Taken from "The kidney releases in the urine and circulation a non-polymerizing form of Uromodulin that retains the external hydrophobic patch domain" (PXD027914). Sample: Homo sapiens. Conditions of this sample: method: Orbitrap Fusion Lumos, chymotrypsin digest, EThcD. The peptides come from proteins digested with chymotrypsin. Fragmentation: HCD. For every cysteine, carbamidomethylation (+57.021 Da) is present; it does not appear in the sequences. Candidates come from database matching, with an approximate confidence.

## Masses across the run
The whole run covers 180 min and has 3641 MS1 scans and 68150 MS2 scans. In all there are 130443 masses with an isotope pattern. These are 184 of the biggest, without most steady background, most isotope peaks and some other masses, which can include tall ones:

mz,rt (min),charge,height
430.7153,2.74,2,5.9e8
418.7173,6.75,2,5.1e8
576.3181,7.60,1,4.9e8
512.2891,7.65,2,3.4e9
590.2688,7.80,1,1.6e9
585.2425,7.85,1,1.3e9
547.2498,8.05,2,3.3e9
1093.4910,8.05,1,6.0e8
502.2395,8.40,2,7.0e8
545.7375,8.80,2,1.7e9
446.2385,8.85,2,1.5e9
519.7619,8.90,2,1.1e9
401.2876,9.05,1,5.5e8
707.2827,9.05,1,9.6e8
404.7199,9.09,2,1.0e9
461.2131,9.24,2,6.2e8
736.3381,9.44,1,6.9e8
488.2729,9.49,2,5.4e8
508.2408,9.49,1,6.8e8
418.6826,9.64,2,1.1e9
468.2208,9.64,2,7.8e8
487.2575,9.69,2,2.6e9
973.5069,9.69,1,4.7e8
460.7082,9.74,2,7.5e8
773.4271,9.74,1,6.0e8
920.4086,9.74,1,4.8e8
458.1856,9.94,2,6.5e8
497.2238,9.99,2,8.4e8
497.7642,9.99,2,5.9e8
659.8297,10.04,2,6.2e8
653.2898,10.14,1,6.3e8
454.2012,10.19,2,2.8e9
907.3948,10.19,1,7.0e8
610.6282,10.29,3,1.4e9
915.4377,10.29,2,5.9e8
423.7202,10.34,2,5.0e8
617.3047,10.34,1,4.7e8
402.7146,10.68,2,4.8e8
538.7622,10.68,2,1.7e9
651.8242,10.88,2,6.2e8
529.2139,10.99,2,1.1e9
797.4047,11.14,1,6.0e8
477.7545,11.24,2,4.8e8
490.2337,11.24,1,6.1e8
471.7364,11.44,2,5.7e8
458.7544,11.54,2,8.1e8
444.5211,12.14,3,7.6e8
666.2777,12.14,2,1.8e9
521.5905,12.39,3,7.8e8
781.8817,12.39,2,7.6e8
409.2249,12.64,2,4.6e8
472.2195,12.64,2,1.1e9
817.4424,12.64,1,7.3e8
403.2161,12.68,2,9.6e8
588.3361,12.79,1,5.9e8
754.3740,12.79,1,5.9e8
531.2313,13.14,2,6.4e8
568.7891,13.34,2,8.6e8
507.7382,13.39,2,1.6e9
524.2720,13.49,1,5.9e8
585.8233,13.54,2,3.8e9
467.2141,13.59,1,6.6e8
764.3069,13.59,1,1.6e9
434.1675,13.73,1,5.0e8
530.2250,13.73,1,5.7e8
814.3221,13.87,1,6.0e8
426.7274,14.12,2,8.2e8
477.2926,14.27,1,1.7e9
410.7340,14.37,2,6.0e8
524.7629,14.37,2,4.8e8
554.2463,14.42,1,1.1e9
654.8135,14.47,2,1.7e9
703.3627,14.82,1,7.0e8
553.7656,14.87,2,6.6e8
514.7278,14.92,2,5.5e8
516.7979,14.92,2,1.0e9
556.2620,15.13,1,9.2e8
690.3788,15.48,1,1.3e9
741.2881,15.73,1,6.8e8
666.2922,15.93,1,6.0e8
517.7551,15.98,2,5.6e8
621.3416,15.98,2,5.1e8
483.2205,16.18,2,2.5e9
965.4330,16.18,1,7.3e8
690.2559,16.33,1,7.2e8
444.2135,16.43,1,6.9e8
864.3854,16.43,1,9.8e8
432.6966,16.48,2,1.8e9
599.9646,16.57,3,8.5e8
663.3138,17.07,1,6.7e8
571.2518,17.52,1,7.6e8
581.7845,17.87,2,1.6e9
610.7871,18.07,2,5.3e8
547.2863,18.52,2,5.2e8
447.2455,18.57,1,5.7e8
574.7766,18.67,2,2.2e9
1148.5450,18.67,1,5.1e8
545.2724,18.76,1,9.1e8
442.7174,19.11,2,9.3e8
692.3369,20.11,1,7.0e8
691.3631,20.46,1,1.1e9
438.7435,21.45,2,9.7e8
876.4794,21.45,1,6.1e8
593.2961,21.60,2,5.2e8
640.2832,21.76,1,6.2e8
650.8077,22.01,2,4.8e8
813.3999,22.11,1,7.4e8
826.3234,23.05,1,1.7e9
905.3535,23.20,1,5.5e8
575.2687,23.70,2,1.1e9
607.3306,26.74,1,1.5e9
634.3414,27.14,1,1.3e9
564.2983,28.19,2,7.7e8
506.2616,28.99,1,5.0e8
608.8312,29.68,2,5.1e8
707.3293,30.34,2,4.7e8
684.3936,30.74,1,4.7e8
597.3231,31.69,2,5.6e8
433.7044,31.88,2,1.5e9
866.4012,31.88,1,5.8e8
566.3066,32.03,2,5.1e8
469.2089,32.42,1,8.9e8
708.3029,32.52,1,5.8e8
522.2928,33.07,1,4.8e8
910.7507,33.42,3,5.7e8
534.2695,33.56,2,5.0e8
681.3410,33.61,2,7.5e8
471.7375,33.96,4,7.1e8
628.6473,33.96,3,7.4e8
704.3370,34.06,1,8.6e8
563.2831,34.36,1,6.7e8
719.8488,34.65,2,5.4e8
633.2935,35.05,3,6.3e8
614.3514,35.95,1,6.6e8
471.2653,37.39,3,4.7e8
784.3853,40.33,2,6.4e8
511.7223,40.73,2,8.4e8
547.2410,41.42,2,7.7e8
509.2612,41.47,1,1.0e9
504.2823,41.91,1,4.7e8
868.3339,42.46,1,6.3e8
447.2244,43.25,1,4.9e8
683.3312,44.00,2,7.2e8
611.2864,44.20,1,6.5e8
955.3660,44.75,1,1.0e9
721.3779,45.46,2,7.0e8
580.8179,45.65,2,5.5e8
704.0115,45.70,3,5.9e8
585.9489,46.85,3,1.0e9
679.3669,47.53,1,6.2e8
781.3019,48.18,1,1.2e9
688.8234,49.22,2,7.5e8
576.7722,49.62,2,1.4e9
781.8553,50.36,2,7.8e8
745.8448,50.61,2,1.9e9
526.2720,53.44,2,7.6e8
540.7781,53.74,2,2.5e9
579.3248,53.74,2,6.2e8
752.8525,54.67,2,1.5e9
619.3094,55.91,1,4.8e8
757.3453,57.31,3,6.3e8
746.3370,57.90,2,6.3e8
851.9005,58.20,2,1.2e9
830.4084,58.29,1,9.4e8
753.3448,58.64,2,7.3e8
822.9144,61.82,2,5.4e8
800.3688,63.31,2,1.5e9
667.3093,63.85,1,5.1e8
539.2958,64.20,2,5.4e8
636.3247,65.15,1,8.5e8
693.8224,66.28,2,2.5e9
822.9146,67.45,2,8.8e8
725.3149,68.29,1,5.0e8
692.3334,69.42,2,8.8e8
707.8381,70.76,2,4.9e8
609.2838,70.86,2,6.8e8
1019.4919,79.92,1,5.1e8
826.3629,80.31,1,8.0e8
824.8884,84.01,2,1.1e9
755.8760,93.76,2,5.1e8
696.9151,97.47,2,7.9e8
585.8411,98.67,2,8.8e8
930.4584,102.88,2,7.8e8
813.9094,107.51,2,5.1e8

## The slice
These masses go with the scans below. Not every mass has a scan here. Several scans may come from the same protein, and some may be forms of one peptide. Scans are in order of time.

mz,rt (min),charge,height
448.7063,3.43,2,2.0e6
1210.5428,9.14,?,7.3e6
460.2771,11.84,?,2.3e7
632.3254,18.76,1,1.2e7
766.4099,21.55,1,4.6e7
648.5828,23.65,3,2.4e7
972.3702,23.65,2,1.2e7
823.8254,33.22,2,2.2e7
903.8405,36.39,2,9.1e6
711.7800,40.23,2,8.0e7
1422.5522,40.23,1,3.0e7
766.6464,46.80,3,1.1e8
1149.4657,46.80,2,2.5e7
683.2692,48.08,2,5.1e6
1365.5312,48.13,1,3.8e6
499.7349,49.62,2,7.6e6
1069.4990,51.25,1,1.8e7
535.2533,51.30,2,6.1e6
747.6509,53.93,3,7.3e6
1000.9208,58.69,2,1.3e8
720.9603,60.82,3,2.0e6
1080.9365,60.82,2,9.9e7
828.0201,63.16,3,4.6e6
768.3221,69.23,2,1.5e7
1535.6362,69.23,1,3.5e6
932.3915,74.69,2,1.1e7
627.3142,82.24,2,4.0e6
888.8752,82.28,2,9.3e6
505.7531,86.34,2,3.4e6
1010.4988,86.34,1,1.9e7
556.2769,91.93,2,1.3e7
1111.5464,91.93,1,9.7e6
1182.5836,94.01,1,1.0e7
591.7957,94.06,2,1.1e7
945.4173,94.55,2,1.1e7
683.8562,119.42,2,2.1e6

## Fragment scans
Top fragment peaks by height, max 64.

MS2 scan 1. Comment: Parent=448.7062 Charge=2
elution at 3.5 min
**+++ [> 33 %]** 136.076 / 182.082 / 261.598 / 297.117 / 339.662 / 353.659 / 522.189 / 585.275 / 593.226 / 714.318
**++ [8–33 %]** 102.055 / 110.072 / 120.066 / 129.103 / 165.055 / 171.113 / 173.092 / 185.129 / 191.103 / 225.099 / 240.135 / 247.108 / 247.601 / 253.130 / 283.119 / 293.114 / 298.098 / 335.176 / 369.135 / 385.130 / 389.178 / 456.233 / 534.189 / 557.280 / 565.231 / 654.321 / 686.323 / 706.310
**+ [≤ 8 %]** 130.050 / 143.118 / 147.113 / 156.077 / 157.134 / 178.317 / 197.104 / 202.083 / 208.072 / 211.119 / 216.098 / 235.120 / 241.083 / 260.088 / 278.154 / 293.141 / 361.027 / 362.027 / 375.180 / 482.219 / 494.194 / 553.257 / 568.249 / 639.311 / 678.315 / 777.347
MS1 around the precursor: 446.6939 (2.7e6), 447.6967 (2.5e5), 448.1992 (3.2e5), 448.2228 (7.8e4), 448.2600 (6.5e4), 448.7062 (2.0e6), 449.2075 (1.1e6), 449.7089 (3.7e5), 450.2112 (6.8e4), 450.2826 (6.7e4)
Candidate sequences:
1. SHCHALAT: 99%
Assignments: y1 120.066, y2 191.103, b2 225.099, b3 385.130, b4 522.189, b4++ 261.598, b5 593.226, b5++ 297.117, b6 706.310, b6++ 353.659, b7 777.347, b7++ 389.178, y1-H2O 102.055, y2-H2O 173.092, a2 197.104, a4 494.194, a5 565.231, a6 678.315, internal AL-CO 157.134, internal AL 185.129, internal HC 298.098, internal CHA 369.135, internal CHAL 482.219, immonium H 110.072

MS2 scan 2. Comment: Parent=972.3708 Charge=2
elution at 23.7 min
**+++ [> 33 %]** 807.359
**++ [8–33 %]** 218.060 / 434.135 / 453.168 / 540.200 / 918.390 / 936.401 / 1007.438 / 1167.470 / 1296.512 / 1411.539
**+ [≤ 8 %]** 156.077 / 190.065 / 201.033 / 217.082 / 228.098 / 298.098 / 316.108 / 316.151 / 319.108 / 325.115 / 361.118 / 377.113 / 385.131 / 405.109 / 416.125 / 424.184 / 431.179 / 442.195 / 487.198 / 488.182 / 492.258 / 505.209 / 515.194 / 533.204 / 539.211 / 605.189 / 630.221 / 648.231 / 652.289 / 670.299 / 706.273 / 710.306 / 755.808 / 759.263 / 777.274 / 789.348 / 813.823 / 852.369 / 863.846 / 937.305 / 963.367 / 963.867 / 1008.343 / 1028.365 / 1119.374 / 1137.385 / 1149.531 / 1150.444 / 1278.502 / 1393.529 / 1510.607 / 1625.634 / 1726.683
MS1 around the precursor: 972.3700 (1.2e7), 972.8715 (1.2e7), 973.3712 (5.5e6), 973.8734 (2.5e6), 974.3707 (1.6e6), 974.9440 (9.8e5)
Candidate sequences:
1. GCTDVDECAEPGLSHCH: 99%
Assignments: y1 156.077, y2 316.108, y3 453.168, y4 540.200, y6 710.306, y7 807.359, y8 936.401, y9 1007.438, y10 1167.470, y11 1296.512, y12 1411.539, y12++ 706.273, y13 1510.607, y13++ 755.808, y14 1625.634, y15 1726.683, y15++ 863.846, b2 218.060, b3 319.108, b4 434.135, b5 533.204, b6 648.231, b7 777.274, b8 937.305, b9 1008.343, b10 1137.385, y2-H2O 298.098, y7-H2O 789.348, y8-H2O 918.390, y11-H2O 1278.502, y12-H2O 1393.529, b4-H2O 416.125, b5-H2O 515.194, b6-H2O 630.221, b7-H2O 759.263, b10-H2O 1119.374, a2 190.065, a5 505.209, parent-H2O++ 963.367, parent-NH3++ 963.867, internal TD 217.082, internal TDV 316.151, internal ECA 361.118, internal CTD 377.113, internal SHC 385.131, internal DEC 405.109, internal TDVD 431.179, internal PGLSH 492.258, internal PGLSHC 652.289

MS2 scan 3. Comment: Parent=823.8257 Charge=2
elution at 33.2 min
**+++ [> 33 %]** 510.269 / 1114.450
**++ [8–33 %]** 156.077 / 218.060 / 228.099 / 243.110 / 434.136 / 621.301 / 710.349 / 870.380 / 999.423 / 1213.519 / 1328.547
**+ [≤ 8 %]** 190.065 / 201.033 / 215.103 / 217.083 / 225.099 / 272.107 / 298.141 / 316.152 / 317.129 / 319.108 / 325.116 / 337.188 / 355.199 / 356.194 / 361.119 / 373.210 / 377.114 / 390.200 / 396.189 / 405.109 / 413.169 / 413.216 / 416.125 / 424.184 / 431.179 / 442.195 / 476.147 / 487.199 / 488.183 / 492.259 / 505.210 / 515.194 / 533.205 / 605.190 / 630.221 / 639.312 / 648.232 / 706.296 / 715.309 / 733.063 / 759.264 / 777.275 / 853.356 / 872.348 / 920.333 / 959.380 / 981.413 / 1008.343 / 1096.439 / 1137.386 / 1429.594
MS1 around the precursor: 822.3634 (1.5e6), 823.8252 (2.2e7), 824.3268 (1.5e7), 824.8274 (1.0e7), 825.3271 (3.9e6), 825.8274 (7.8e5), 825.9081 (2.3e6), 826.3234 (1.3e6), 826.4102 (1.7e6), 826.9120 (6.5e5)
Compared with scan 2, the neutral mass is about 297.09 Da lighter. Shared peaks include scan 2's b3, b4, b5, b6, b7, b9, b10 and y1. Shifted by that mass: scan 2's y4 to 243.110 (y2 here), y6 to 413.216 (y4 here), y7 to 510.269 (y5 here), y8 to 639.312 (y6 here), y9 to 710.349 (y7 here).
Candidate sequences:
1. GCTDVDECAEPGLSH: 99%
Assignments: y1 156.077, y2 243.110, y3 356.194, y4 413.216, y5 510.269, y6 639.312, y7 710.349, y8 870.380, y9 999.423, y10 1114.450, y11 1213.519, y12 1328.547, y13 1429.594, b2 218.060, b3 319.108, b4 434.136, b5 533.205, b6 648.232, b7 777.275, b9 1008.343, b10 1137.386, y2-H2O 225.099, y5-H2O 492.259, y6-H2O 621.301, y9-H2O 981.413, y10-H2O 1096.439, y13-H2O++ 706.296, b4-H2O 416.125, b5-H2O 515.194, b6-H2O 630.221, b7-H2O 759.264, a2 190.065, a5 505.210, internal DV 215.103, internal TD 217.083, internal AEP 298.141, internal TDV 316.152, internal PGLS 355.199, internal ECA 361.119, internal CTD 377.114, internal DEC 405.109, internal TDVD 431.179, internal DECA 476.147

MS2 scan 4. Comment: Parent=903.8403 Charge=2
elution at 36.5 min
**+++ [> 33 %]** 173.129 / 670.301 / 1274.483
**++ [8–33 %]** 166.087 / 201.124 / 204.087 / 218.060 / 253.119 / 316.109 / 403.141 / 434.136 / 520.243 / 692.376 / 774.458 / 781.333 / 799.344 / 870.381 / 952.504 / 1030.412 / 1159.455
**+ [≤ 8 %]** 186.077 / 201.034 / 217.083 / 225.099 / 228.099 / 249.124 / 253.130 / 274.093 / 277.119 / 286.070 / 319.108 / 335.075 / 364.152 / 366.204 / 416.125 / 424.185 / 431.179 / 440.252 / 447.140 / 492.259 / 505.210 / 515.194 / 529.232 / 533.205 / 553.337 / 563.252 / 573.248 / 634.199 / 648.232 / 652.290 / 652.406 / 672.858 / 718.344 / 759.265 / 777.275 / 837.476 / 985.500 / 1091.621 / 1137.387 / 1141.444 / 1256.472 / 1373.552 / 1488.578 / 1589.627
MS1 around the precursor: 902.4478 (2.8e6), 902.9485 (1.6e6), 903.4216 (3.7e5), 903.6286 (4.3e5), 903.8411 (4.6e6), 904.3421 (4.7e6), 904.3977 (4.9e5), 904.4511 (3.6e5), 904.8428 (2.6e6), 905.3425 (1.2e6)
Against scan 2, the neutral mass is about 137.06 Da lighter. The peaks in common include scan 2's b2, b3, b4, b5, b6, b7 and b10. Moved by the same mass: scan 2's y3 to 316.109 (y2 here), y4 to 403.141 (y3 here), y6 to 573.248 (y5 here), y7 to 670.301 (y6 here), y8 to 799.344 (y7 here).
Candidate sequences:
1. GCTDVDECAEPGLSHC: 99%
Assignments: y2 316.109, y3 403.141, y5 573.248, y6 670.301, y7 799.344, y8 870.381, y9 1030.412, y10 1159.455, y11 1274.483, y12 1373.552, y13 1488.578, y14 1589.627, b2 218.060, b3 319.108, b4 434.136, b5 533.205, b6 648.232, b7 777.275, b10 1137.387, y6-H2O 652.290, y7-H2O 781.333, y10-H2O 1141.444, y11-H2O 1256.472, b4-H2O 416.125, b5-H2O 515.194, b7-H2O 759.265, a5 505.210, internal LS-CO 173.129, internal LS 201.124, internal TD 217.083, internal SH 225.099, internal TDVD 431.179, internal PGLSH 492.259

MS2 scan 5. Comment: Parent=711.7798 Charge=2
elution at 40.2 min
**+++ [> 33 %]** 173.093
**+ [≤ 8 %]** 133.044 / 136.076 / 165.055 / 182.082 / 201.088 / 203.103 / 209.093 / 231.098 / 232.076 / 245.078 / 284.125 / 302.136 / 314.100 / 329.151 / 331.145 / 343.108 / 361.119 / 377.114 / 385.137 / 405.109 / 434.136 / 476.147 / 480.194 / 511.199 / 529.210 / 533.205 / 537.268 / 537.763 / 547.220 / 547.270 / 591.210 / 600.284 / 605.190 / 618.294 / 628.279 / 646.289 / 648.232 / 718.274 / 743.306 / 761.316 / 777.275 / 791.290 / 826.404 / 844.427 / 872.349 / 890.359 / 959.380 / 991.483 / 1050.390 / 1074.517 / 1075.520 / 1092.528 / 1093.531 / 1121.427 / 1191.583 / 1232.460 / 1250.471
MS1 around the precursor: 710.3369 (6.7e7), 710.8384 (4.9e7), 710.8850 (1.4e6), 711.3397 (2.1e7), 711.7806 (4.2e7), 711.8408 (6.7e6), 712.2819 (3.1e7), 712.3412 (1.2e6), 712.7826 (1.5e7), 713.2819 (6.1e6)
Candidate sequences:
1. LGCTDVDECAEPG: 90%
Assignments: y2 173.093, y3 302.136, y5 533.205, y7 777.275, b3 331.145, b5 547.220, b6 646.289, b7 761.316, b8 890.359, b9 1050.390, b10 1121.427, b11 1250.471, y3-H2O 284.125, b5-H2O 529.210, b6-H2O 628.279, b7-H2O 743.306, b8-H2O 872.349, b11-H2O 1232.460, a6 618.294, internal AE 201.088, internal CA 232.076, internal DE 245.078, internal ECA-H2O 343.108, internal ECA 361.119, internal CTD 377.114, internal DEC 405.109, internal GCTD 434.136, internal DECA 476.147, immonium C(cam) 133.044

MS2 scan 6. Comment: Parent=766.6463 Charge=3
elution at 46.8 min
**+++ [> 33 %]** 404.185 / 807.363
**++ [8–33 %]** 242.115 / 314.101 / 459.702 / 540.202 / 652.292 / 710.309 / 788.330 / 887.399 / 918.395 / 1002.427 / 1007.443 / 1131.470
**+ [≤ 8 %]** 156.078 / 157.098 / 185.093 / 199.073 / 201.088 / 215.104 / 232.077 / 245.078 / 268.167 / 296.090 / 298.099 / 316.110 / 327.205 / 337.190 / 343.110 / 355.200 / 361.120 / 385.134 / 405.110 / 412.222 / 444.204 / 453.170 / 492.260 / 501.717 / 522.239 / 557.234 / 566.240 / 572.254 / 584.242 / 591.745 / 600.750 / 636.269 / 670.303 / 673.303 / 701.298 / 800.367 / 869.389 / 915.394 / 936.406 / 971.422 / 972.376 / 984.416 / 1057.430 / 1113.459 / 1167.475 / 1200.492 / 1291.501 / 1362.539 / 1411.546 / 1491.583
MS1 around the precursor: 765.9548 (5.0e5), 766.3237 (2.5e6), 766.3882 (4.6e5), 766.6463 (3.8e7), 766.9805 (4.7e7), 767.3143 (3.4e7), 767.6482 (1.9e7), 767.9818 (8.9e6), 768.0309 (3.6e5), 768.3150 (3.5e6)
Against scan 2, this peptide measures about 354.19 Da heavier. Shared peaks include that scan's y3, y4, y6, y7, y8, y9, y10 and y12. Moved by the same mass: that scan's b2 to 572.254 (b6 here), b3 to 673.303 (b7 here), b4 to 788.330 (b8 here), b5 to 887.399 (b9 here), b6 to 1002.427 (b10 here).
Candidate sequences:
1. SPGLGCTDVDECAEPGLSHCH: 80%
2. PSGLGCTDVDECAEPGLSHCH: 15%
These differ by one swap of neighbours.
Assignments (first sequence): y1 156.078, y2 316.110, y3 453.170, y4 540.202, y6 710.309, y7 807.363, y7++ 404.185, y8 936.406, y9 1007.443, y10 1167.475, y10++ 584.242, y12 1411.546, y17++ 972.376, y19++ 1057.430, b2 185.093, b3 242.115, b4 355.200, b5 412.222, b6 572.254, b7 673.303, b8 788.330, b9 887.399, b10 1002.427, b11 1131.470, b12 1291.501, b13 1362.539, b14 1491.583, y2-H2O 298.099, y8-H2O 918.395, y8-H2O++ 459.702, b4-H2O 337.190, b9-H2O 869.389, b10-H2O 984.416, b11-H2O 1113.459, a2 157.098, a4 327.205, internal AE 201.088, internal DV 215.104, internal CA 232.077, internal DE 245.078, internal PGL 268.167, internal ECA-H2O 343.110, internal ECA 361.120, internal SHC 385.134, internal DEC 405.110, internal PGLSH 492.260, internal PGLSHC 652.292

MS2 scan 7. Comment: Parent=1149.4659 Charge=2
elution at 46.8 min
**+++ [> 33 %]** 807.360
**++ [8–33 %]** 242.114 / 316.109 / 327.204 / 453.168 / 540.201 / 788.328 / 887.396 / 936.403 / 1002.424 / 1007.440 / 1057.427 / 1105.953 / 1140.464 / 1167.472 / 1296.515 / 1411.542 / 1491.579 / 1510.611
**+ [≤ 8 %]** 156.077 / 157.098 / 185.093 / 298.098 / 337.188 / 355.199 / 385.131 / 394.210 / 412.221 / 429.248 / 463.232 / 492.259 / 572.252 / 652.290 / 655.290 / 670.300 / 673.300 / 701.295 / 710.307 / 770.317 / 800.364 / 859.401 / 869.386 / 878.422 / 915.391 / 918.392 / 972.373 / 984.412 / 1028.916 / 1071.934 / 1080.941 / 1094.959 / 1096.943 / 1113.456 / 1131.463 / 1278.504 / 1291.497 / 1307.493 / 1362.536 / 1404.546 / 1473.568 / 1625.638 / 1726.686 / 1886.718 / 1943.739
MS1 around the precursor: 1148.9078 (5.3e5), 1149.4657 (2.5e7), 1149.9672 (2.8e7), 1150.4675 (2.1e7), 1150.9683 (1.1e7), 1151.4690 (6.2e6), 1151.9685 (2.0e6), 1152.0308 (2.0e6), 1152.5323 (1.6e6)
Compared with scan 2, the neutral mass is about 354.19 Da heavier. Recurring here: that scan's y8, y9, y10, y11, y12, y13, y14 and y15. Moved by the same mass: that scan's b2 to 572.252 (b6 here), b3 to 673.300 (b7 here), b4 to 788.328 (b8 here), b5 to 887.396 (b9 here), b6 to 1002.424 (b10 here).
Candidate sequences:
1. SPGLGCTDVDECAEPGLSHCH: 99%
Assignments: y1 156.077, y2 316.109, y3 453.168, y4 540.201, y6 710.307, y7 807.360, y8 936.403, y9 1007.440, y10 1167.472, y11 1296.515, y12 1411.542, y13 1510.611, y14 1625.638, y15 1726.686, y16 1886.718, y17 1943.739, y17++ 972.373, y18++ 1028.916, y19++ 1057.427, y20++ 1105.953, b2 185.093, b3 242.114, b4 355.199, b5 412.221, b6 572.252, b7 673.300, b8 788.328, b9 887.396, b10 1002.424, b11 1131.463, b12 1291.497, b13 1362.536, b14 1491.579, b20++ 1071.934, y2-H2O 298.098, y8-H2O 918.392, y11-H2O 1278.504, y20-H2O++ 1096.943, b4-H2O 337.188, b5-H2O 394.210, b7-H2O 655.290, b8-H2O 770.317, b9-H2O 869.386, b10-H2O 984.412, b11-H2O 1113.456, b14-H2O 1473.568, a2 157.098, a4 327.204, a9 859.401, parent-H2O++ 1140.464, internal SHC 385.131, internal PGLSH 492.259, internal PGLSHC 652.290

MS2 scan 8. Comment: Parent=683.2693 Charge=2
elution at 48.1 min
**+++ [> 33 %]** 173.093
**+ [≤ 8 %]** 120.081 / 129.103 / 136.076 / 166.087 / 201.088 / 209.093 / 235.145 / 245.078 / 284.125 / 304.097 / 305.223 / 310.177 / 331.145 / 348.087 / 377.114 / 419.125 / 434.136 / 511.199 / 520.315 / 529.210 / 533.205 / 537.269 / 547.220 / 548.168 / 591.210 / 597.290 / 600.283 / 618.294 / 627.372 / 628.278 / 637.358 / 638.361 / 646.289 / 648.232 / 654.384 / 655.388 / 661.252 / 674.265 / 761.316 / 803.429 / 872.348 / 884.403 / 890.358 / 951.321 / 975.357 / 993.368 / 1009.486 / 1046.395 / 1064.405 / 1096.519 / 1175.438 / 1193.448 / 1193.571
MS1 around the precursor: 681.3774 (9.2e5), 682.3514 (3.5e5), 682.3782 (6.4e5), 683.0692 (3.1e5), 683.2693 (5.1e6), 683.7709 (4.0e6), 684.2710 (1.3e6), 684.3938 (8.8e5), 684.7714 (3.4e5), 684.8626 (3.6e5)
Relative to scan 5, this peptide measures about 57.02 Da lighter. Recurring here: scan 5's b3, b5, b6, b7 and b8.
Candidate sequences:
1. LGCTDVDECAEP: 90%
Assignments: b3 331.145, b5 547.220, b6 646.289, b7 761.316, b8 890.358, b5-H2O 529.210, b6-H2O 628.278, b8-H2O 872.348, a6 618.294, parent-H2O++ 674.265

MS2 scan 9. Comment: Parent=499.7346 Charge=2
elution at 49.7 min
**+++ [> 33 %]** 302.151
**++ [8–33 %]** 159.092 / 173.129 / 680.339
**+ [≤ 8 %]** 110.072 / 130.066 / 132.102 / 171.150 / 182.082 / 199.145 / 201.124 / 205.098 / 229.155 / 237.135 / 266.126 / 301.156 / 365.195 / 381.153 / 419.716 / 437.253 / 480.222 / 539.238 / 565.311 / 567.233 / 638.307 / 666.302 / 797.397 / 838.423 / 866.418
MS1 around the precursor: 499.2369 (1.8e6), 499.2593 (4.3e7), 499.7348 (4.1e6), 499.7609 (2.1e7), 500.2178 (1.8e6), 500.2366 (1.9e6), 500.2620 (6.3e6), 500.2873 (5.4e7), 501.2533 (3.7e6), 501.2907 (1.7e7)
Candidate sequences:
1. TCVNVVGSY: 35%
2. other: 65%
Assignments: y1 182.082, y6 638.307

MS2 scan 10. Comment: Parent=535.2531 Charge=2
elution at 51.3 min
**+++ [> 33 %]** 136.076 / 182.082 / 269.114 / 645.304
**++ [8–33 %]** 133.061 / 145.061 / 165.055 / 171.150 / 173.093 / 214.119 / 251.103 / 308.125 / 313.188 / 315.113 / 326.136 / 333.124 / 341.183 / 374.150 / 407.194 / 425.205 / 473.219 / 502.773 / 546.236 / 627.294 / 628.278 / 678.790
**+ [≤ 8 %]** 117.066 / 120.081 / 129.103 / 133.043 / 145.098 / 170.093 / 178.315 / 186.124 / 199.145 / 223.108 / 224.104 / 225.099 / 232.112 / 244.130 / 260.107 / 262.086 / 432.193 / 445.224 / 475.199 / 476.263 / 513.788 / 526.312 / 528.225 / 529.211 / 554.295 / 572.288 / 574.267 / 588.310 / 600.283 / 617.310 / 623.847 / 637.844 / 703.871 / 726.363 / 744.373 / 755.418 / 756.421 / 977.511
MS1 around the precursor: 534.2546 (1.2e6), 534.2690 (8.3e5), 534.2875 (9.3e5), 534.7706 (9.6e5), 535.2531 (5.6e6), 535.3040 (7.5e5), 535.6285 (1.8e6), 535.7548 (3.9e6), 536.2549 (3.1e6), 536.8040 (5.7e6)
Candidate sequences:
1. ATCVNVVGSY: 99%
Assignments: y1 182.082, y2 269.114, y3 326.136, y4 425.205, b2 173.093, b3 333.124, b4 432.193, b5 546.236, b6 645.304, b7 744.373, y2-H2O 251.103, y3-H2O 308.125, y4-H2O 407.194, b3-H2O 315.113, b5-H2O 528.225, b5-NH3 529.211, b6-H2O 627.294, b6-NH3 628.278, b7-H2O 726.363, a2 145.098, a6 617.310, internal GS-CO 117.066, internal GS 145.061, internal VV-CO 171.150, internal VN-CO 186.124, internal VV 199.145, internal VN 214.119, internal CV-CO 232.112, internal VGS 244.130, internal CV 260.107, internal TC 262.086, internal VNV 313.188, internal CVN 374.150, internal CVNV 473.219, internal TCVN 475.199, immonium C(cam) 133.043, immonium Y 136.076

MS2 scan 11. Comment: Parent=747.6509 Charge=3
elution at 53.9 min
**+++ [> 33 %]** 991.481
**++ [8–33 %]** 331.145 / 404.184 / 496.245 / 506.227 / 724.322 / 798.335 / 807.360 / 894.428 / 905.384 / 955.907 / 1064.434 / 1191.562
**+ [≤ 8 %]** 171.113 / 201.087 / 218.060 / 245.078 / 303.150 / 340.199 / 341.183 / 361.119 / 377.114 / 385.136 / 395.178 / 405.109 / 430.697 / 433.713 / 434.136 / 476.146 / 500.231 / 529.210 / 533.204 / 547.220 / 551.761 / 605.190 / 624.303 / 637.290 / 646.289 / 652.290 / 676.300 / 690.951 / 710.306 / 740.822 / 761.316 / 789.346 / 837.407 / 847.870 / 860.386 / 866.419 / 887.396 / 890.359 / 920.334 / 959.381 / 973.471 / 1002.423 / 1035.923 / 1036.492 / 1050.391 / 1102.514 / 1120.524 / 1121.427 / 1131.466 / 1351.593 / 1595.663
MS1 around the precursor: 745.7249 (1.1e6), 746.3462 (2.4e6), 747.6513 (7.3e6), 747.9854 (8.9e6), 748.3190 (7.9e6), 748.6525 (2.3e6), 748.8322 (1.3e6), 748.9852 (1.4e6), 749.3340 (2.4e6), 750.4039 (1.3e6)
Against scan 5, the neutral mass is about 818.39 Da heavier. The peaks in common include scan 5's b3, b5, b6, b7, b8, b9 and b10. Shifted by that mass: that scan's y2 to 991.481 (y9 here), y3 to 1120.524 (y10 here), y5 to 1351.593 (y12 here), y7 to 1595.663 (y14 here).
Candidate sequences:
1. LGCTDVDECAEPGLSHCHAL: 99%
Assignments: y3 340.199, y4 500.231, y5 637.290, y6 724.322, y7 837.407, y8 894.428, y9 991.481, y9++ 496.245, y10 1120.524, y11 1191.562, y12 1351.593, y12++ 676.300, y13++ 740.822, y14 1595.663, y14++ 798.335, y15++ 847.870, y16++ 905.384, y17++ 955.907, y18++ 1035.923, y18+++ 690.951, y19++ 1064.434, b2 171.113, b3 331.145, b5 547.220, b6 646.289, b7 761.316, b8 890.359, b9 1050.391, b10 1121.427, y9-H2O 973.471, y10-H2O 1102.514, y10-H2O++ 551.761, b5-H2O 529.210, a3 303.150, internal AE 201.087, internal GC 218.060, internal DE 245.078, internal ECA 361.119, internal CTD 377.114, internal DEC 405.109, internal GCTD 434.136, internal DECA 476.146, internal PGLSHC 652.290

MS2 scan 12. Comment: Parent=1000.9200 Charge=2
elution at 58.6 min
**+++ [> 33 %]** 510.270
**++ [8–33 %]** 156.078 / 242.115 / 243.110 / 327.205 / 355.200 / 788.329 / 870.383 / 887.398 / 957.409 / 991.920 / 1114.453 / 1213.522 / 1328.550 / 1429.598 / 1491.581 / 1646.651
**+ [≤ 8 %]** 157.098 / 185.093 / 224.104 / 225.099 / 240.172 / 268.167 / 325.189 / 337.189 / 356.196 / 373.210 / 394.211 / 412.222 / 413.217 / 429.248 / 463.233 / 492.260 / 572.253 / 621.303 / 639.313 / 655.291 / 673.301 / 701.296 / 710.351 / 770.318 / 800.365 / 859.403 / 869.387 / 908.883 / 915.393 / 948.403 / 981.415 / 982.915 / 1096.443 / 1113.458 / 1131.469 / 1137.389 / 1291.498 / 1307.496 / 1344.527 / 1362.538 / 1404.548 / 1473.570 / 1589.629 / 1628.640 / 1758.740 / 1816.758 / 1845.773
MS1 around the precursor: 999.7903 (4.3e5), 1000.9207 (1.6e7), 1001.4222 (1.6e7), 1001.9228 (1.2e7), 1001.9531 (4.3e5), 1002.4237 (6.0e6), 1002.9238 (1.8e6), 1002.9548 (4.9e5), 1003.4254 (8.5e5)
Relative to scan 7, the neutral mass is about 297.09 Da lighter. The peaks in common include scan 7's b7, b8, b9, b11, b12, b13, b14 and y1. Shifted by that mass: scan 7's y4 to 243.110 (y2 here), y6 to 413.217 (y4 here), y7 to 510.270 (y5 here), y8 to 639.313 (y6 here), y9 to 710.351 (y7 here).
Candidate sequences:
1. SPGLGCTDVDECAEPGLSH: 99%
Assignments: y1 156.078, y2 243.110, y3 356.196, y4 413.217, y5 510.270, y6 639.313, y7 710.351, y8 870.383, y10 1114.453, y11 1213.522, y12 1328.550, y13 1429.598, y14 1589.629, y15 1646.651, y17 1816.758, y17++ 908.883, y18++ 957.409, b2 185.093, b3 242.115, b4 355.200, b5 412.222, b6 572.253, b7 673.301, b8 788.329, b9 887.398, b11 1131.469, b12 1291.498, b13 1362.538, b14 1491.581, b17 1758.740, b18 1845.773, y2-H2O 225.099, y5-H2O 492.260, y6-H2O 621.303, y9-H2O 981.415, y10-H2O 1096.443, y15-H2O 1628.640, y18-H2O++ 948.403, b3-H2O 224.104, b4-H2O 337.189, b5-H2O 394.211, b7-H2O 655.291, b8-H2O 770.318, b9-H2O 869.387, b11-H2O 1113.458, b13-H2O 1344.527, b14-H2O 1473.570, a2 157.098, a4 327.205, a9 859.403, parent-H2O++ 991.920, internal PGL 268.167, internal PGLG 325.189

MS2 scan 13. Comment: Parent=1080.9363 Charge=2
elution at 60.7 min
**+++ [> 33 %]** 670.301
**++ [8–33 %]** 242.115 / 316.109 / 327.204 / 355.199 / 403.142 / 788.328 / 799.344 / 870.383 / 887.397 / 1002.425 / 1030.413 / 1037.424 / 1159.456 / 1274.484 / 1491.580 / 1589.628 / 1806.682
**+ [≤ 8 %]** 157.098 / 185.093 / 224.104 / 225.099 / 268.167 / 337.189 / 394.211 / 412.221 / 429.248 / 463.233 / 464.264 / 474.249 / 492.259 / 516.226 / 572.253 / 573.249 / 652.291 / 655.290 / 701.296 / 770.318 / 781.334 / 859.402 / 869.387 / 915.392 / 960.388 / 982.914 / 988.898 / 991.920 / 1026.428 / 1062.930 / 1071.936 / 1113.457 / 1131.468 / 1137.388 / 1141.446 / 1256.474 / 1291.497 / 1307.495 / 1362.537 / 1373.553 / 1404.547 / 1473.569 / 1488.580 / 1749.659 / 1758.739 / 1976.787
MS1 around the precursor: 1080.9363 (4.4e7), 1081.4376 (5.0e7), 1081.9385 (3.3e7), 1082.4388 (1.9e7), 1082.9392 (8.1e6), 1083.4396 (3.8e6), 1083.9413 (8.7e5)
Compared with scan 7, this peptide measures about 137.06 Da lighter. Shared peaks include that scan's b6, b8, b9, b10, b11, b12, b13 and b14. Moved by the same mass: that scan's y3 to 316.109 (y2 here), y4 to 403.142 (y3 here), y6 to 573.249 (y5 here), y7 to 670.301 (y6 here), y8 to 799.344 (y7 here).
Candidate sequences:
1. SPGLGCTDVDECAEPGLSHC: 99%
Assignments: y2 316.109, y3 403.142, y4 516.226, y5 573.249, y6 670.301, y7 799.344, y8 870.383, y9 1030.413, y10 1159.456, y11 1274.484, y12 1373.553, y13 1488.580, y14 1589.628, y15 1749.659, y16 1806.682, y17++ 960.388, y18 1976.787, y18++ 988.898, y19++ 1037.424, b2 185.093, b3 242.115, b4 355.199, b5 412.221, b6 572.253, b8 788.328, b9 887.397, b10 1002.425, b11 1131.468, b12 1291.497, b13 1362.537, b14 1491.580, b17 1758.739, b19++ 991.920, y6-H2O 652.291, y7-H2O 781.334, y10-H2O 1141.446, y11-H2O 1256.474, b3-H2O 224.104, b4-H2O 337.189, b5-H2O 394.211, b7-H2O 655.290, b8-H2O 770.318, b9-H2O 869.387, b11-H2O 1113.457, b14-H2O 1473.569, b19-H2O++ 982.914, a2 157.098, a4 327.204, a9 859.402, parent-H2O++ 1071.936, internal SH 225.099, internal PGL 268.167, internal PGLSH 492.259

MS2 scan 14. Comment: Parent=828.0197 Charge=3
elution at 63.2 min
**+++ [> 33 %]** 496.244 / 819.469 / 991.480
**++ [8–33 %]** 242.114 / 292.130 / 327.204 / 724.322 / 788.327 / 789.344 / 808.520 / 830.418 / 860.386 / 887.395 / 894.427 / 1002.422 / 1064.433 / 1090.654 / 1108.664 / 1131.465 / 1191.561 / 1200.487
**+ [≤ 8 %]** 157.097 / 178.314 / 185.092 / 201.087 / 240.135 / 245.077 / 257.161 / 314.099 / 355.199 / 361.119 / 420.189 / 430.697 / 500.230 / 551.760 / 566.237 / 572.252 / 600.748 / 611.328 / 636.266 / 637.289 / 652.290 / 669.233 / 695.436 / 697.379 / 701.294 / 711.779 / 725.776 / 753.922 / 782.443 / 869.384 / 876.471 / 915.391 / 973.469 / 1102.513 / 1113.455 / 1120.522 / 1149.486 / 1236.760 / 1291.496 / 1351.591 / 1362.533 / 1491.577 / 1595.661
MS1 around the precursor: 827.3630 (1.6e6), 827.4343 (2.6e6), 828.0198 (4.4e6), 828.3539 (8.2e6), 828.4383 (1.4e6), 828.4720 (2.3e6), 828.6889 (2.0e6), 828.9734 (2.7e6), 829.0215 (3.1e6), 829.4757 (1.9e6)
Against scan 7, the neutral mass is about 184.12 Da heavier. Shared peaks include scan 7's b6, b8, b9, b10, b11, b12, b13 and b14. Moved by the same mass: that scan's y2 to 500.230 (y4 here), y3 to 637.289 (y5 here), y4 to 724.322 (y6 here), y6 to 894.427 (y8 here), y7 to 991.480 (y9 here).
Candidate sequences:
1. SPGLGCTDVDECAEPGLSHCHAL: 95%
Assignments: y4 500.230, y5 637.289, y6 724.322, y8 894.427, y9 991.480, y9++ 496.244, y10 1120.522, y11 1191.561, y12 1351.591, y14 1595.661, y19++ 1064.433, y21++ 1149.486, b2 185.092, b3 242.114, b4 355.199, b6 572.252, b8 788.327, b9 887.395, b10 1002.422, b11 1131.465, b12 1291.496, b13 1362.533, b14 1491.577, y9-H2O 973.469, y10-H2O 1102.513, y10-H2O++ 551.760, b9-H2O 869.384, b11-H2O 1113.455, a2 157.097, a4 327.204, internal AE 201.087, internal DE 245.077, internal ECA 361.119, internal PGLSHC 652.290

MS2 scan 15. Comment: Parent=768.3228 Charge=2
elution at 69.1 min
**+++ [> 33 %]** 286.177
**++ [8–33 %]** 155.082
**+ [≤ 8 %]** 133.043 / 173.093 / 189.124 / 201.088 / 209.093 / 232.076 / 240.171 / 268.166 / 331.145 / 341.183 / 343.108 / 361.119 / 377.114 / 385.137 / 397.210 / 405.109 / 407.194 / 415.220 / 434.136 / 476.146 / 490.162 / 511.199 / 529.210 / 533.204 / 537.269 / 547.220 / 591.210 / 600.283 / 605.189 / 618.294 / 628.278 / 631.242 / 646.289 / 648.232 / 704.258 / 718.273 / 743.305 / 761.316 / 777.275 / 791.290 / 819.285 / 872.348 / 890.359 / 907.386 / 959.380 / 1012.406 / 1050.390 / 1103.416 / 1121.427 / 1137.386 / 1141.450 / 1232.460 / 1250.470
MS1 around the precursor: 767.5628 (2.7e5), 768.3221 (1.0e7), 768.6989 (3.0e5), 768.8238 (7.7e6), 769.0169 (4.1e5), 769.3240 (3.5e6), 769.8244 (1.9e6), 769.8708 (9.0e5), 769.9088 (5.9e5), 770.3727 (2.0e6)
Against scan 5, this peptide measures about 113.09 Da heavier. The peaks in common include scan 5's b3, b5, b6, b7, b8, b9, b10 and b11. Moved by the same mass: scan 5's y2 to 286.177 (y3 here), y3 to 415.220 (y4 here).
Candidate sequences:
1. LGCTDVDECAEPGL: 99%
Assignments: y2 189.124, y3 286.177, y4 415.220, b3 331.145, b5 547.220, b6 646.289, b7 761.316, b8 890.359, b9 1050.390, b10 1121.427, b11 1250.470, y3-H2O 268.166, y4-H2O 397.210, b5-H2O 529.210, b6-H2O 628.278, b7-H2O 743.305, b8-H2O 872.348, b10-H2O 1103.416, b11-H2O 1232.460, a6 618.294, internal PG 155.082, internal AE-CO 173.093, internal AE 201.088, internal CA 232.076, internal ECA-H2O 343.108, internal ECA 361.119, internal CTD 377.114, internal DEC 405.109, internal GCTD 434.136, internal DECA 476.146, internal ECAE 490.162, immonium C(cam) 133.043

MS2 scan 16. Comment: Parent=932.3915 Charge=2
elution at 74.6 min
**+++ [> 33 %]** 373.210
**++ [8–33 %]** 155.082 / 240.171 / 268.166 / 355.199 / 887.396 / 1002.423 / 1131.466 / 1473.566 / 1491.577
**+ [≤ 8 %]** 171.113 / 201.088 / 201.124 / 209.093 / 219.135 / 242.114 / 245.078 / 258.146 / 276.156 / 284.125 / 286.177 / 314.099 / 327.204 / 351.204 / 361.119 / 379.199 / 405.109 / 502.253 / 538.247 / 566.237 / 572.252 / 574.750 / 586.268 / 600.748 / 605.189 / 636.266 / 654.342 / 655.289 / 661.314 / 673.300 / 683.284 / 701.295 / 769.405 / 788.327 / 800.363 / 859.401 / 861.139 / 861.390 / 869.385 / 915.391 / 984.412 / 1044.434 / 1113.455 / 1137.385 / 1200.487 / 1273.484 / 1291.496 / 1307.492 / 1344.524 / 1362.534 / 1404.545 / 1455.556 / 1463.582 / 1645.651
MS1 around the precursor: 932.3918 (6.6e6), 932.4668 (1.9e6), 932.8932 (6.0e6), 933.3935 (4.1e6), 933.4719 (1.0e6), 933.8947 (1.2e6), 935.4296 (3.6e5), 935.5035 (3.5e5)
Against scan 12, the neutral mass is about 137.06 Da lighter. The peaks in common include that scan's b6, b7, b8, b9, b11, b12, b13 and b14. Shifted by that mass: scan 12's y3 to 219.135 (y2 here), y4 to 276.156 (y3 here), y5 to 373.210 (y4 here), y6 to 502.253 (y5 here).
Candidate sequences:
1. SPGLGCTDVDECAEPGLS: 99%
Assignments: y2 219.135, y3 276.156, y4 373.210, y5 502.253, b3 242.114, b4 355.199, b6 572.252, b7 673.300, b8 788.327, b9 887.396, b10 1002.423, b11 1131.466, b12 1291.496, b13 1362.534, b14 1491.577, b16 1645.651, y2-H2O 201.124, y3-H2O 258.146, b7-H2O 655.289, b9-H2O 869.385, b10-H2O 984.412, b11-H2O 1113.455, b12-H2O 1273.484, b13-H2O 1344.524, b14-H2O 1473.566, a4 327.204, a9 859.401, a14 1463.582, internal PG 155.082, internal GL 171.113, internal AE 201.088, internal DE 245.078, internal PGL 268.166, internal EPG 284.125, internal ECA 361.119, internal DEC 405.109, internal PGLGCT 586.268

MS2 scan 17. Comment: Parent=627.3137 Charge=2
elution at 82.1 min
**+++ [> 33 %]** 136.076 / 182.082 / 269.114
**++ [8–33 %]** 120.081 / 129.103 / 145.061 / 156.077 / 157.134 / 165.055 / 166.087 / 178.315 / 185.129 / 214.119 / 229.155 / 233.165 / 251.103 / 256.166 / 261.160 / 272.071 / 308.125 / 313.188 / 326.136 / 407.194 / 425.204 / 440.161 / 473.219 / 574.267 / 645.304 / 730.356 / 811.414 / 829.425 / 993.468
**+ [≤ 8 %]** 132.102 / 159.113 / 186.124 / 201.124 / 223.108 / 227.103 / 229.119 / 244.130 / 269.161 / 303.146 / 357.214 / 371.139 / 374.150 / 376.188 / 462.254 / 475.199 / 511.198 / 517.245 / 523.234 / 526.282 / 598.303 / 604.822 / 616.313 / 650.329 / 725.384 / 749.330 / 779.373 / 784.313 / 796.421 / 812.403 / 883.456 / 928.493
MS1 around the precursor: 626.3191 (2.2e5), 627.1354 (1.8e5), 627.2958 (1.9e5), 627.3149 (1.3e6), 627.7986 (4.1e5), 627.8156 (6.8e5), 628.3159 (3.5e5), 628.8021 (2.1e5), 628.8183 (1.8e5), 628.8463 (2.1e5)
Compared with scan 10, the neutral mass is about 184.12 Da heavier. The peaks in common include that scan's y1, y2, y3 and y4. Moved by the same mass: scan 10's b2 to 357.214 (b4 here), b3 to 517.245 (b5 here), b4 to 616.313 (b6 here), b5 to 730.356 (b7 here), b6 to 829.425 (b8 here).
Candidate sequences:
1. ALATCVNVVGSY: 99%
Assignments: y1 182.082, y2 269.114, y3 326.136, y4 425.204, b2 185.129, b3 256.166, b4 357.214, b5 517.245, b6 616.313, b7 730.356, b8 829.425, b9 928.493, y2-H2O 251.103, y3-H2O 308.125, y4-H2O 407.194, b6-H2O 598.303, b8-H2O 811.414, b8-NH3 812.403, a2 157.134, internal GS 145.061, internal VN-CO 186.124, internal VN 214.119, internal VGS 244.130, internal VNV 313.188, internal CVN 374.150, internal CVNV 473.219, internal TCVN 475.199, immonium Y 136.076

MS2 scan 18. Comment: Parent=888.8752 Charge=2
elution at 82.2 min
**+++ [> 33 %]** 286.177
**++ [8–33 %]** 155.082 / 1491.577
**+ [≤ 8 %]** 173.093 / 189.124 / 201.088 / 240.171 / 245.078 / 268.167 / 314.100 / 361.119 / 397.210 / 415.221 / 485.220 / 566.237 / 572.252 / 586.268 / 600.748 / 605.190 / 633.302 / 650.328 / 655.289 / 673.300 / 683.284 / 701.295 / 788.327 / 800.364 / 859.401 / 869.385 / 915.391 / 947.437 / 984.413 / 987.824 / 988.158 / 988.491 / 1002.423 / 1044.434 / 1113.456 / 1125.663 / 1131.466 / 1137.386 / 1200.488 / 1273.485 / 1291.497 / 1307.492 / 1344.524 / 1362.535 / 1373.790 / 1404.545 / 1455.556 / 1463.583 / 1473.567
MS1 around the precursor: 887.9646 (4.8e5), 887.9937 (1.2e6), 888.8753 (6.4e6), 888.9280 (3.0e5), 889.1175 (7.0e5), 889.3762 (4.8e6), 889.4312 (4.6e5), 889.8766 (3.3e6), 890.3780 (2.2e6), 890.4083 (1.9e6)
Compared with scan 16, the neutral mass is about 87.03 Da lighter. Shared peaks include that scan's b6, b7, b8, b10, b11, b12, b13 and b14. Moved by the same mass: that scan's y3 to 189.124 (y2 here), y4 to 286.177 (y3 here), y5 to 415.221 (y4 here).
Candidate sequences:
1. SPGLGCTDVDECAEPGL: 99%
Assignments: y2 189.124, y3 286.177, y4 415.221, b6 572.252, b7 673.300, b8 788.327, b10 1002.423, b11 1131.466, b12 1291.497, b13 1362.535, b14 1491.577, y3-H2O 268.167, y4-H2O 397.210, y13-H2O 1404.545, b7-H2O 655.289, b9-H2O 869.385, b10-H2O 984.413, b11-H2O 1113.456, b12-H2O 1273.485, b13-H2O 1344.524, b14-H2O 1473.567, a14 1463.583, internal PG 155.082, internal AE-CO 173.093, internal AE 201.088, internal DE 245.078, internal ECA 361.119, internal PGLGC 485.220, internal PGLGCT 586.268

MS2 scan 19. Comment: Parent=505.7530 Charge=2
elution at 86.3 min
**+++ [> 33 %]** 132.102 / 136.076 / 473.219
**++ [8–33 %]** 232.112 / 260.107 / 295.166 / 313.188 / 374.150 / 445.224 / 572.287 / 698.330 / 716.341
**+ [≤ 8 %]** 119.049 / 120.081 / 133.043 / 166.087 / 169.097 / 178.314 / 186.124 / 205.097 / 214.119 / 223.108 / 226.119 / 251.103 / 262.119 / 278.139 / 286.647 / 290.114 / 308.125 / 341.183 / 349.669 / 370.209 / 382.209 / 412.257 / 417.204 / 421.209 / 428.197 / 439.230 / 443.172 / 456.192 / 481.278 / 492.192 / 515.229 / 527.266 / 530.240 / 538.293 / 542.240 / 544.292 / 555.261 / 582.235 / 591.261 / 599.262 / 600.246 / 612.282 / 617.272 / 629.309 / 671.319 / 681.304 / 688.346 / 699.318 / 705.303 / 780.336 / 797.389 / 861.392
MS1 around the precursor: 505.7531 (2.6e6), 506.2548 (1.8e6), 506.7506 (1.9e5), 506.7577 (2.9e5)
Candidate sequences:
1. CVNVVGSYL: 99%
Assignments: y1 132.102, y2 295.166, y5 538.293, b2 260.107, b3 374.150, b4 473.219, b5 572.287, b6 629.309, b7 716.341, y4-H2O 421.209, b4-NH3 456.192, b5-NH3 555.261, b6-NH3 612.282, b7-H2O 698.330, b7-NH3 699.318, b8-H2O 861.392, a1 133.043, a2 232.112, a4 445.224, a5 544.292, a7 688.346, internal VN-CO 186.124, internal VN 214.119, internal SY-CO 223.108, internal SY 251.103, internal GSY-H2O 290.114, internal GSY 308.125, internal VNV 313.188, internal NVVG 370.209, internal VNVV 412.257, immonium Y 136.076

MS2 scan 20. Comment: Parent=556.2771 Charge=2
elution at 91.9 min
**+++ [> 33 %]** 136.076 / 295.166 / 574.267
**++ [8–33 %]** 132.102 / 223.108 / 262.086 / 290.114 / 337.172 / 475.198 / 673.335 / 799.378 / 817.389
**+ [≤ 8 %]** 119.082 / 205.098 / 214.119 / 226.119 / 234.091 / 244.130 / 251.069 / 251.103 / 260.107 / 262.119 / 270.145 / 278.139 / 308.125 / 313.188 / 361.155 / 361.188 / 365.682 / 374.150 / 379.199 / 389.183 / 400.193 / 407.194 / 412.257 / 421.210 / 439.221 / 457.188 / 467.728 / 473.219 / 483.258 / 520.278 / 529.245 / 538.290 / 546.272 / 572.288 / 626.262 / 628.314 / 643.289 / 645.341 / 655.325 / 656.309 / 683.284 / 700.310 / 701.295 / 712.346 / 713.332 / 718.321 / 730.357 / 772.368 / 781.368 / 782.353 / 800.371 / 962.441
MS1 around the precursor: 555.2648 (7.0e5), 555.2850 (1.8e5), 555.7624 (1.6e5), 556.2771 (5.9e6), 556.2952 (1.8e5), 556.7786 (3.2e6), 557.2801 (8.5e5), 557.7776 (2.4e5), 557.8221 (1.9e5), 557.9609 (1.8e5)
Relative to scan 19, the neutral mass is about 101.05 Da heavier. Shared peaks include that scan's y1, y2 and y5. Shifted by that mass: that scan's b2 to 361.155 (b3 here), b3 to 475.198 (b4 here), b4 to 574.267 (b5 here), b5 to 673.335 (b6 here), b6 to 730.357 (b7 here).
Candidate sequences:
1. TCVNVVGSYL: 99%
Assignments: y1 132.102, y2 295.166, y4 439.221, y5 538.290, b2 262.086, b3 361.155, b4 475.198, b5 574.267, b6 673.335, b7 730.357, b8 817.389, y4-H2O 421.210, y5-H2O 520.278, b4-H2O 457.188, b6-H2O 655.325, b6-NH3 656.309, b7-H2O 712.346, b7-NH3 713.332, b8-H2O 799.378, b9-H2O 962.441, a2 234.091, a5 546.272, a6 645.341, internal VN 214.119, internal SY-CO 223.108, internal VGS-H2O 226.119, internal VGS 244.130, internal SY 251.103, internal CV 260.107, internal GSY-H2O 290.114, internal GSY 308.125, internal VNV 313.188, internal CVN 374.150, internal VGSY 407.194, internal VNVV 412.257, internal CVNV 473.219, immonium Y 136.076

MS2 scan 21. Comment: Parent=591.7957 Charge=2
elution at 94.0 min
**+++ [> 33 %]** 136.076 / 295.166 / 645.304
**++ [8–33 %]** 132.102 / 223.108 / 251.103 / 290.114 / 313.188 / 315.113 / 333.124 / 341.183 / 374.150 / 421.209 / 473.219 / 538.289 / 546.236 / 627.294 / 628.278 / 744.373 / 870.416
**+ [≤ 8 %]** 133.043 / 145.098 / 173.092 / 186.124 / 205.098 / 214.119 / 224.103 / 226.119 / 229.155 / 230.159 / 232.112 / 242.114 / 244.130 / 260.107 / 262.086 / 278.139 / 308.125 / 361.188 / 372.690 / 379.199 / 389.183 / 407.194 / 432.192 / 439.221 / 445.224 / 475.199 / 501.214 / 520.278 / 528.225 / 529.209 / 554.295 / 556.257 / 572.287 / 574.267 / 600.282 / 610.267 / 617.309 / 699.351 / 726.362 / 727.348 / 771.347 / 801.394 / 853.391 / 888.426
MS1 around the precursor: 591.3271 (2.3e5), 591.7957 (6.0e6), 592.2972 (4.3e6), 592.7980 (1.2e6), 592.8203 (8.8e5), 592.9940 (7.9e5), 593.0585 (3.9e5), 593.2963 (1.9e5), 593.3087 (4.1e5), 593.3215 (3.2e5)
Against scan 20, the neutral mass is about 71.04 Da heavier. Recurring here: that scan's y1, y2, y4 and y5. Shifted by that mass: that scan's b2 to 333.124 (b3 here), b3 to 432.192 (b4 here), b4 to 546.236 (b5 here), b5 to 645.304 (b6 here), b6 to 744.373 (b7 here).
Candidate sequences:
1. ATCVNVVGSYL: 99%
Assignments: y1 132.102, y2 295.166, y4 439.221, y5 538.289, b2 173.092, b3 333.124, b4 432.192, b5 546.236, b6 645.304, b7 744.373, b8 801.394, b9 888.426, y4-H2O 421.209, y5-H2O 520.278, b3-H2O 315.113, b5-H2O 528.225, b5-NH3 529.209, b6-H2O 627.294, b6-NH3 628.278, b7-H2O 726.362, b7-NH3 727.348, b9-H2O 870.416, a2 145.098, a6 617.309, internal VN-CO 186.124, internal VN 214.119, internal SY-CO 223.108, internal VGS-H2O 226.119, internal CV-CO 232.112, internal VGS 244.130, internal SY 251.103, internal CV 260.107, internal TC 262.086, internal GSY-H2O 290.114, internal GSY 308.125, internal VNV 313.188, internal CVN 374.150, internal VGSY 407.194, internal CVNV 473.219, internal TCVN 475.199, immonium C(cam) 133.043, immonium Y 136.076

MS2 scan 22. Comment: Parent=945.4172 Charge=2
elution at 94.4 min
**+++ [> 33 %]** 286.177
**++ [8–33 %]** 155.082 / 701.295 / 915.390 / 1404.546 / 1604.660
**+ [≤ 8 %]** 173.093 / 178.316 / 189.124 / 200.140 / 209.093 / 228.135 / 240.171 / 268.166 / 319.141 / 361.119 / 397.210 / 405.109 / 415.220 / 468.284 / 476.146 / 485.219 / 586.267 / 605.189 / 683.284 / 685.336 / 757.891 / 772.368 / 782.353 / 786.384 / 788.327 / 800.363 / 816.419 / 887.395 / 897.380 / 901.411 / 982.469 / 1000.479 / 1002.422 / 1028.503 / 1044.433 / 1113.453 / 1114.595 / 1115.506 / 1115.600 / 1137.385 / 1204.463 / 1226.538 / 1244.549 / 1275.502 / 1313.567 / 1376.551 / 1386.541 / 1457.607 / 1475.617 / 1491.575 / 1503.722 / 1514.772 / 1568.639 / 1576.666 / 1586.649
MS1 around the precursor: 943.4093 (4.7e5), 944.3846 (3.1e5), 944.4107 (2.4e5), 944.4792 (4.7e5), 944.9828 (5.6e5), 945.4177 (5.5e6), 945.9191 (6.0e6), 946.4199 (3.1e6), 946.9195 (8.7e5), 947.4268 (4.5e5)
Compared with scan 18, the neutral mass is about 113.08 Da heavier. Recurring here: scan 18's y2, y3 and y4. Shifted by that mass: that scan's b6 to 685.336 (b7 here), b7 to 786.384 (b8 here), b8 to 901.411 (b9 here), b10 to 1115.506 (b11 here), b11 to 1244.549 (b12 here).
Candidate sequences:
1. LSPGLGCTDVDECAEPGL: 99%
Assignments: y2 189.124, y3 286.177, y4 415.220, b5 468.284, b7 685.336, b8 786.384, b9 901.411, b10 1000.479, b11 1115.506, b12 1244.549, b14 1475.617, b15 1604.660, y3-H2O 268.166, y4-H2O 397.210, y13-H2O 1404.546, b10-H2O 982.469, b12-H2O 1226.538, b14-H2O 1457.607, b15-H2O 1586.649, a15 1576.666, internal PG 155.082, internal GLG 228.135, internal ECA 361.119, internal DEC 405.109, internal DECA 476.146, internal PGLGC 485.219, internal PGLGCT 586.267

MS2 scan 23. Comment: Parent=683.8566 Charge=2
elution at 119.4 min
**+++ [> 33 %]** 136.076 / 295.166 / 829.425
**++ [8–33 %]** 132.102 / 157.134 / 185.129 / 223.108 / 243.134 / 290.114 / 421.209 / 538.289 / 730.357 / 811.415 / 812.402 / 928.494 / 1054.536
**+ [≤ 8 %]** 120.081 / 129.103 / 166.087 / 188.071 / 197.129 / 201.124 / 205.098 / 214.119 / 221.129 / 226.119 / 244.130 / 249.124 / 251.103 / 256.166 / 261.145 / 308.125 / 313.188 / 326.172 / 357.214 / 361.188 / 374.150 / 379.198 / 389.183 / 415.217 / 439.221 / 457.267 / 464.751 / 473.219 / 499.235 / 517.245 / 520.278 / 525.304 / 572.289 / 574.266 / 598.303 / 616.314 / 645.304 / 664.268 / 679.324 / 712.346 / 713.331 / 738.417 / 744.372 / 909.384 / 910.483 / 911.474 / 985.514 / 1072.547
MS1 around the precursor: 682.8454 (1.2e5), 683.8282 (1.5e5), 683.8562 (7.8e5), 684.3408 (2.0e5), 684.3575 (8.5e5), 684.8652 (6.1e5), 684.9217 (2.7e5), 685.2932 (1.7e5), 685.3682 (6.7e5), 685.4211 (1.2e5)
Compared with scan 17, this peptide measures about 113.09 Da heavier. The peaks in common include that scan's b2, b3, b4, b5, b6, b7, b8 and b9. Moved by the same mass: scan 17's y1 to 295.166 (y2 here), y3 to 439.221 (y4 here), y4 to 538.289 (y5 here).
Candidate sequences:
1. ALATCVNVVGSYL: 99%
Assignments: y1 132.102, y2 295.166, y4 439.221, y5 538.289, b2 185.129, b3 256.166, b4 357.214, b5 517.245, b6 616.314, b7 730.357, b8 829.425, b9 928.494, b10 985.514, b11 1072.547, y4-H2O 421.209, y5-H2O 520.278, b5-H2O 499.235, b6-H2O 598.303, b7-H2O 712.346, b7-NH3 713.331, b8-H2O 811.415, b8-NH3 812.402, b9-H2O 910.483, b9-NH3 911.474, b11-H2O 1054.536, a2 157.134, internal VN 214.119, internal SY-CO 223.108, internal VGS-H2O 226.119, internal VGS 244.130, internal SY 251.103, internal GSY-H2O 290.114, internal GSY 308.125, internal VNV 313.188, internal CVN 374.150, internal CVNV 473.219, immonium Y 136.076

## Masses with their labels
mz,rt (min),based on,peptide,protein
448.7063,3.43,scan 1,SHCHALAT,UMOD
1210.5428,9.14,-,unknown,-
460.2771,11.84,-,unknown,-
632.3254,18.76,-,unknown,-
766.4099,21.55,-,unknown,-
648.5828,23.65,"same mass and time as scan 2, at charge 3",GCTDVDECAEPGLSHCH,UMOD
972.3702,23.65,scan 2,GCTDVDECAEPGLSHCH,UMOD
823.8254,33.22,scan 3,GCTDVDECAEPGLSH,UMOD
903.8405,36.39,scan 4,GCTDVDECAEPGLSHC,UMOD
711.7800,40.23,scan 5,LGCTDVDECAEPG,-
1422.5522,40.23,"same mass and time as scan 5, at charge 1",LGCTDVDECAEPG,-
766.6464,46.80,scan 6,SPGLGCTDVDECAEPGLSHCH (uncertain),"UMOD, if the peptide is right"
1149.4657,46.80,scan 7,SPGLGCTDVDECAEPGLSHCH,UMOD
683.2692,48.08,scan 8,LGCTDVDECAEP,-
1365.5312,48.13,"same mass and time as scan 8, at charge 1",LGCTDVDECAEP,-
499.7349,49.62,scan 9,TCVNVVGSY (only a guess),"UMOD, if the peptide is right"
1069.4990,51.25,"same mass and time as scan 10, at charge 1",ATCVNVVGSY,UMOD
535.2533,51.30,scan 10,ATCVNVVGSY,UMOD
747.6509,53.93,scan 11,LGCTDVDECAEPGLSHCHAL,UMOD
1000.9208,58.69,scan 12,SPGLGCTDVDECAEPGLSH,UMOD
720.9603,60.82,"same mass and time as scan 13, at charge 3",SPGLGCTDVDECAEPGLSHC,UMOD
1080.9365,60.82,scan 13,SPGLGCTDVDECAEPGLSHC,UMOD
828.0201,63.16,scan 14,SPGLGCTDVDECAEPGLSHCHAL,UMOD
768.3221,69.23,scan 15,LGCTDVDECAEPGL,UMOD
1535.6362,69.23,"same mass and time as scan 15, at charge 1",LGCTDVDECAEPGL,UMOD
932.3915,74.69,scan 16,SPGLGCTDVDECAEPGLS,UMOD
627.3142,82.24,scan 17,ALATCVNVVGSY,UMOD
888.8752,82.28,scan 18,SPGLGCTDVDECAEPGL,UMOD
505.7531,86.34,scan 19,CVNVVGSYL,UMOD
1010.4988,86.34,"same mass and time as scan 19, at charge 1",CVNVVGSYL,UMOD
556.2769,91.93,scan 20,TCVNVVGSYL,UMOD
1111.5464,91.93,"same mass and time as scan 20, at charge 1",TCVNVVGSYL,UMOD
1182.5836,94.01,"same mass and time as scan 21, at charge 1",ATCVNVVGSYL,UMOD
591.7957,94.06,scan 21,ATCVNVVGSYL,UMOD
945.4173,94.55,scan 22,LSPGLGCTDVDECAEPGL,UMOD
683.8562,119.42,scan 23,ALATCVNVVGSYL,UMOD

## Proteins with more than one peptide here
- Scans 1, 2, 3, 4, 7, 10, 11, 12, 13, 14, 15, 16, 17, 18, 19, 20, 21, 22 and 23: 19 peptides of Uromodulin (UMOD, P07911). These scans cover residues 100-134 of its 640 residues. Scans 6 and 9 may belong here too.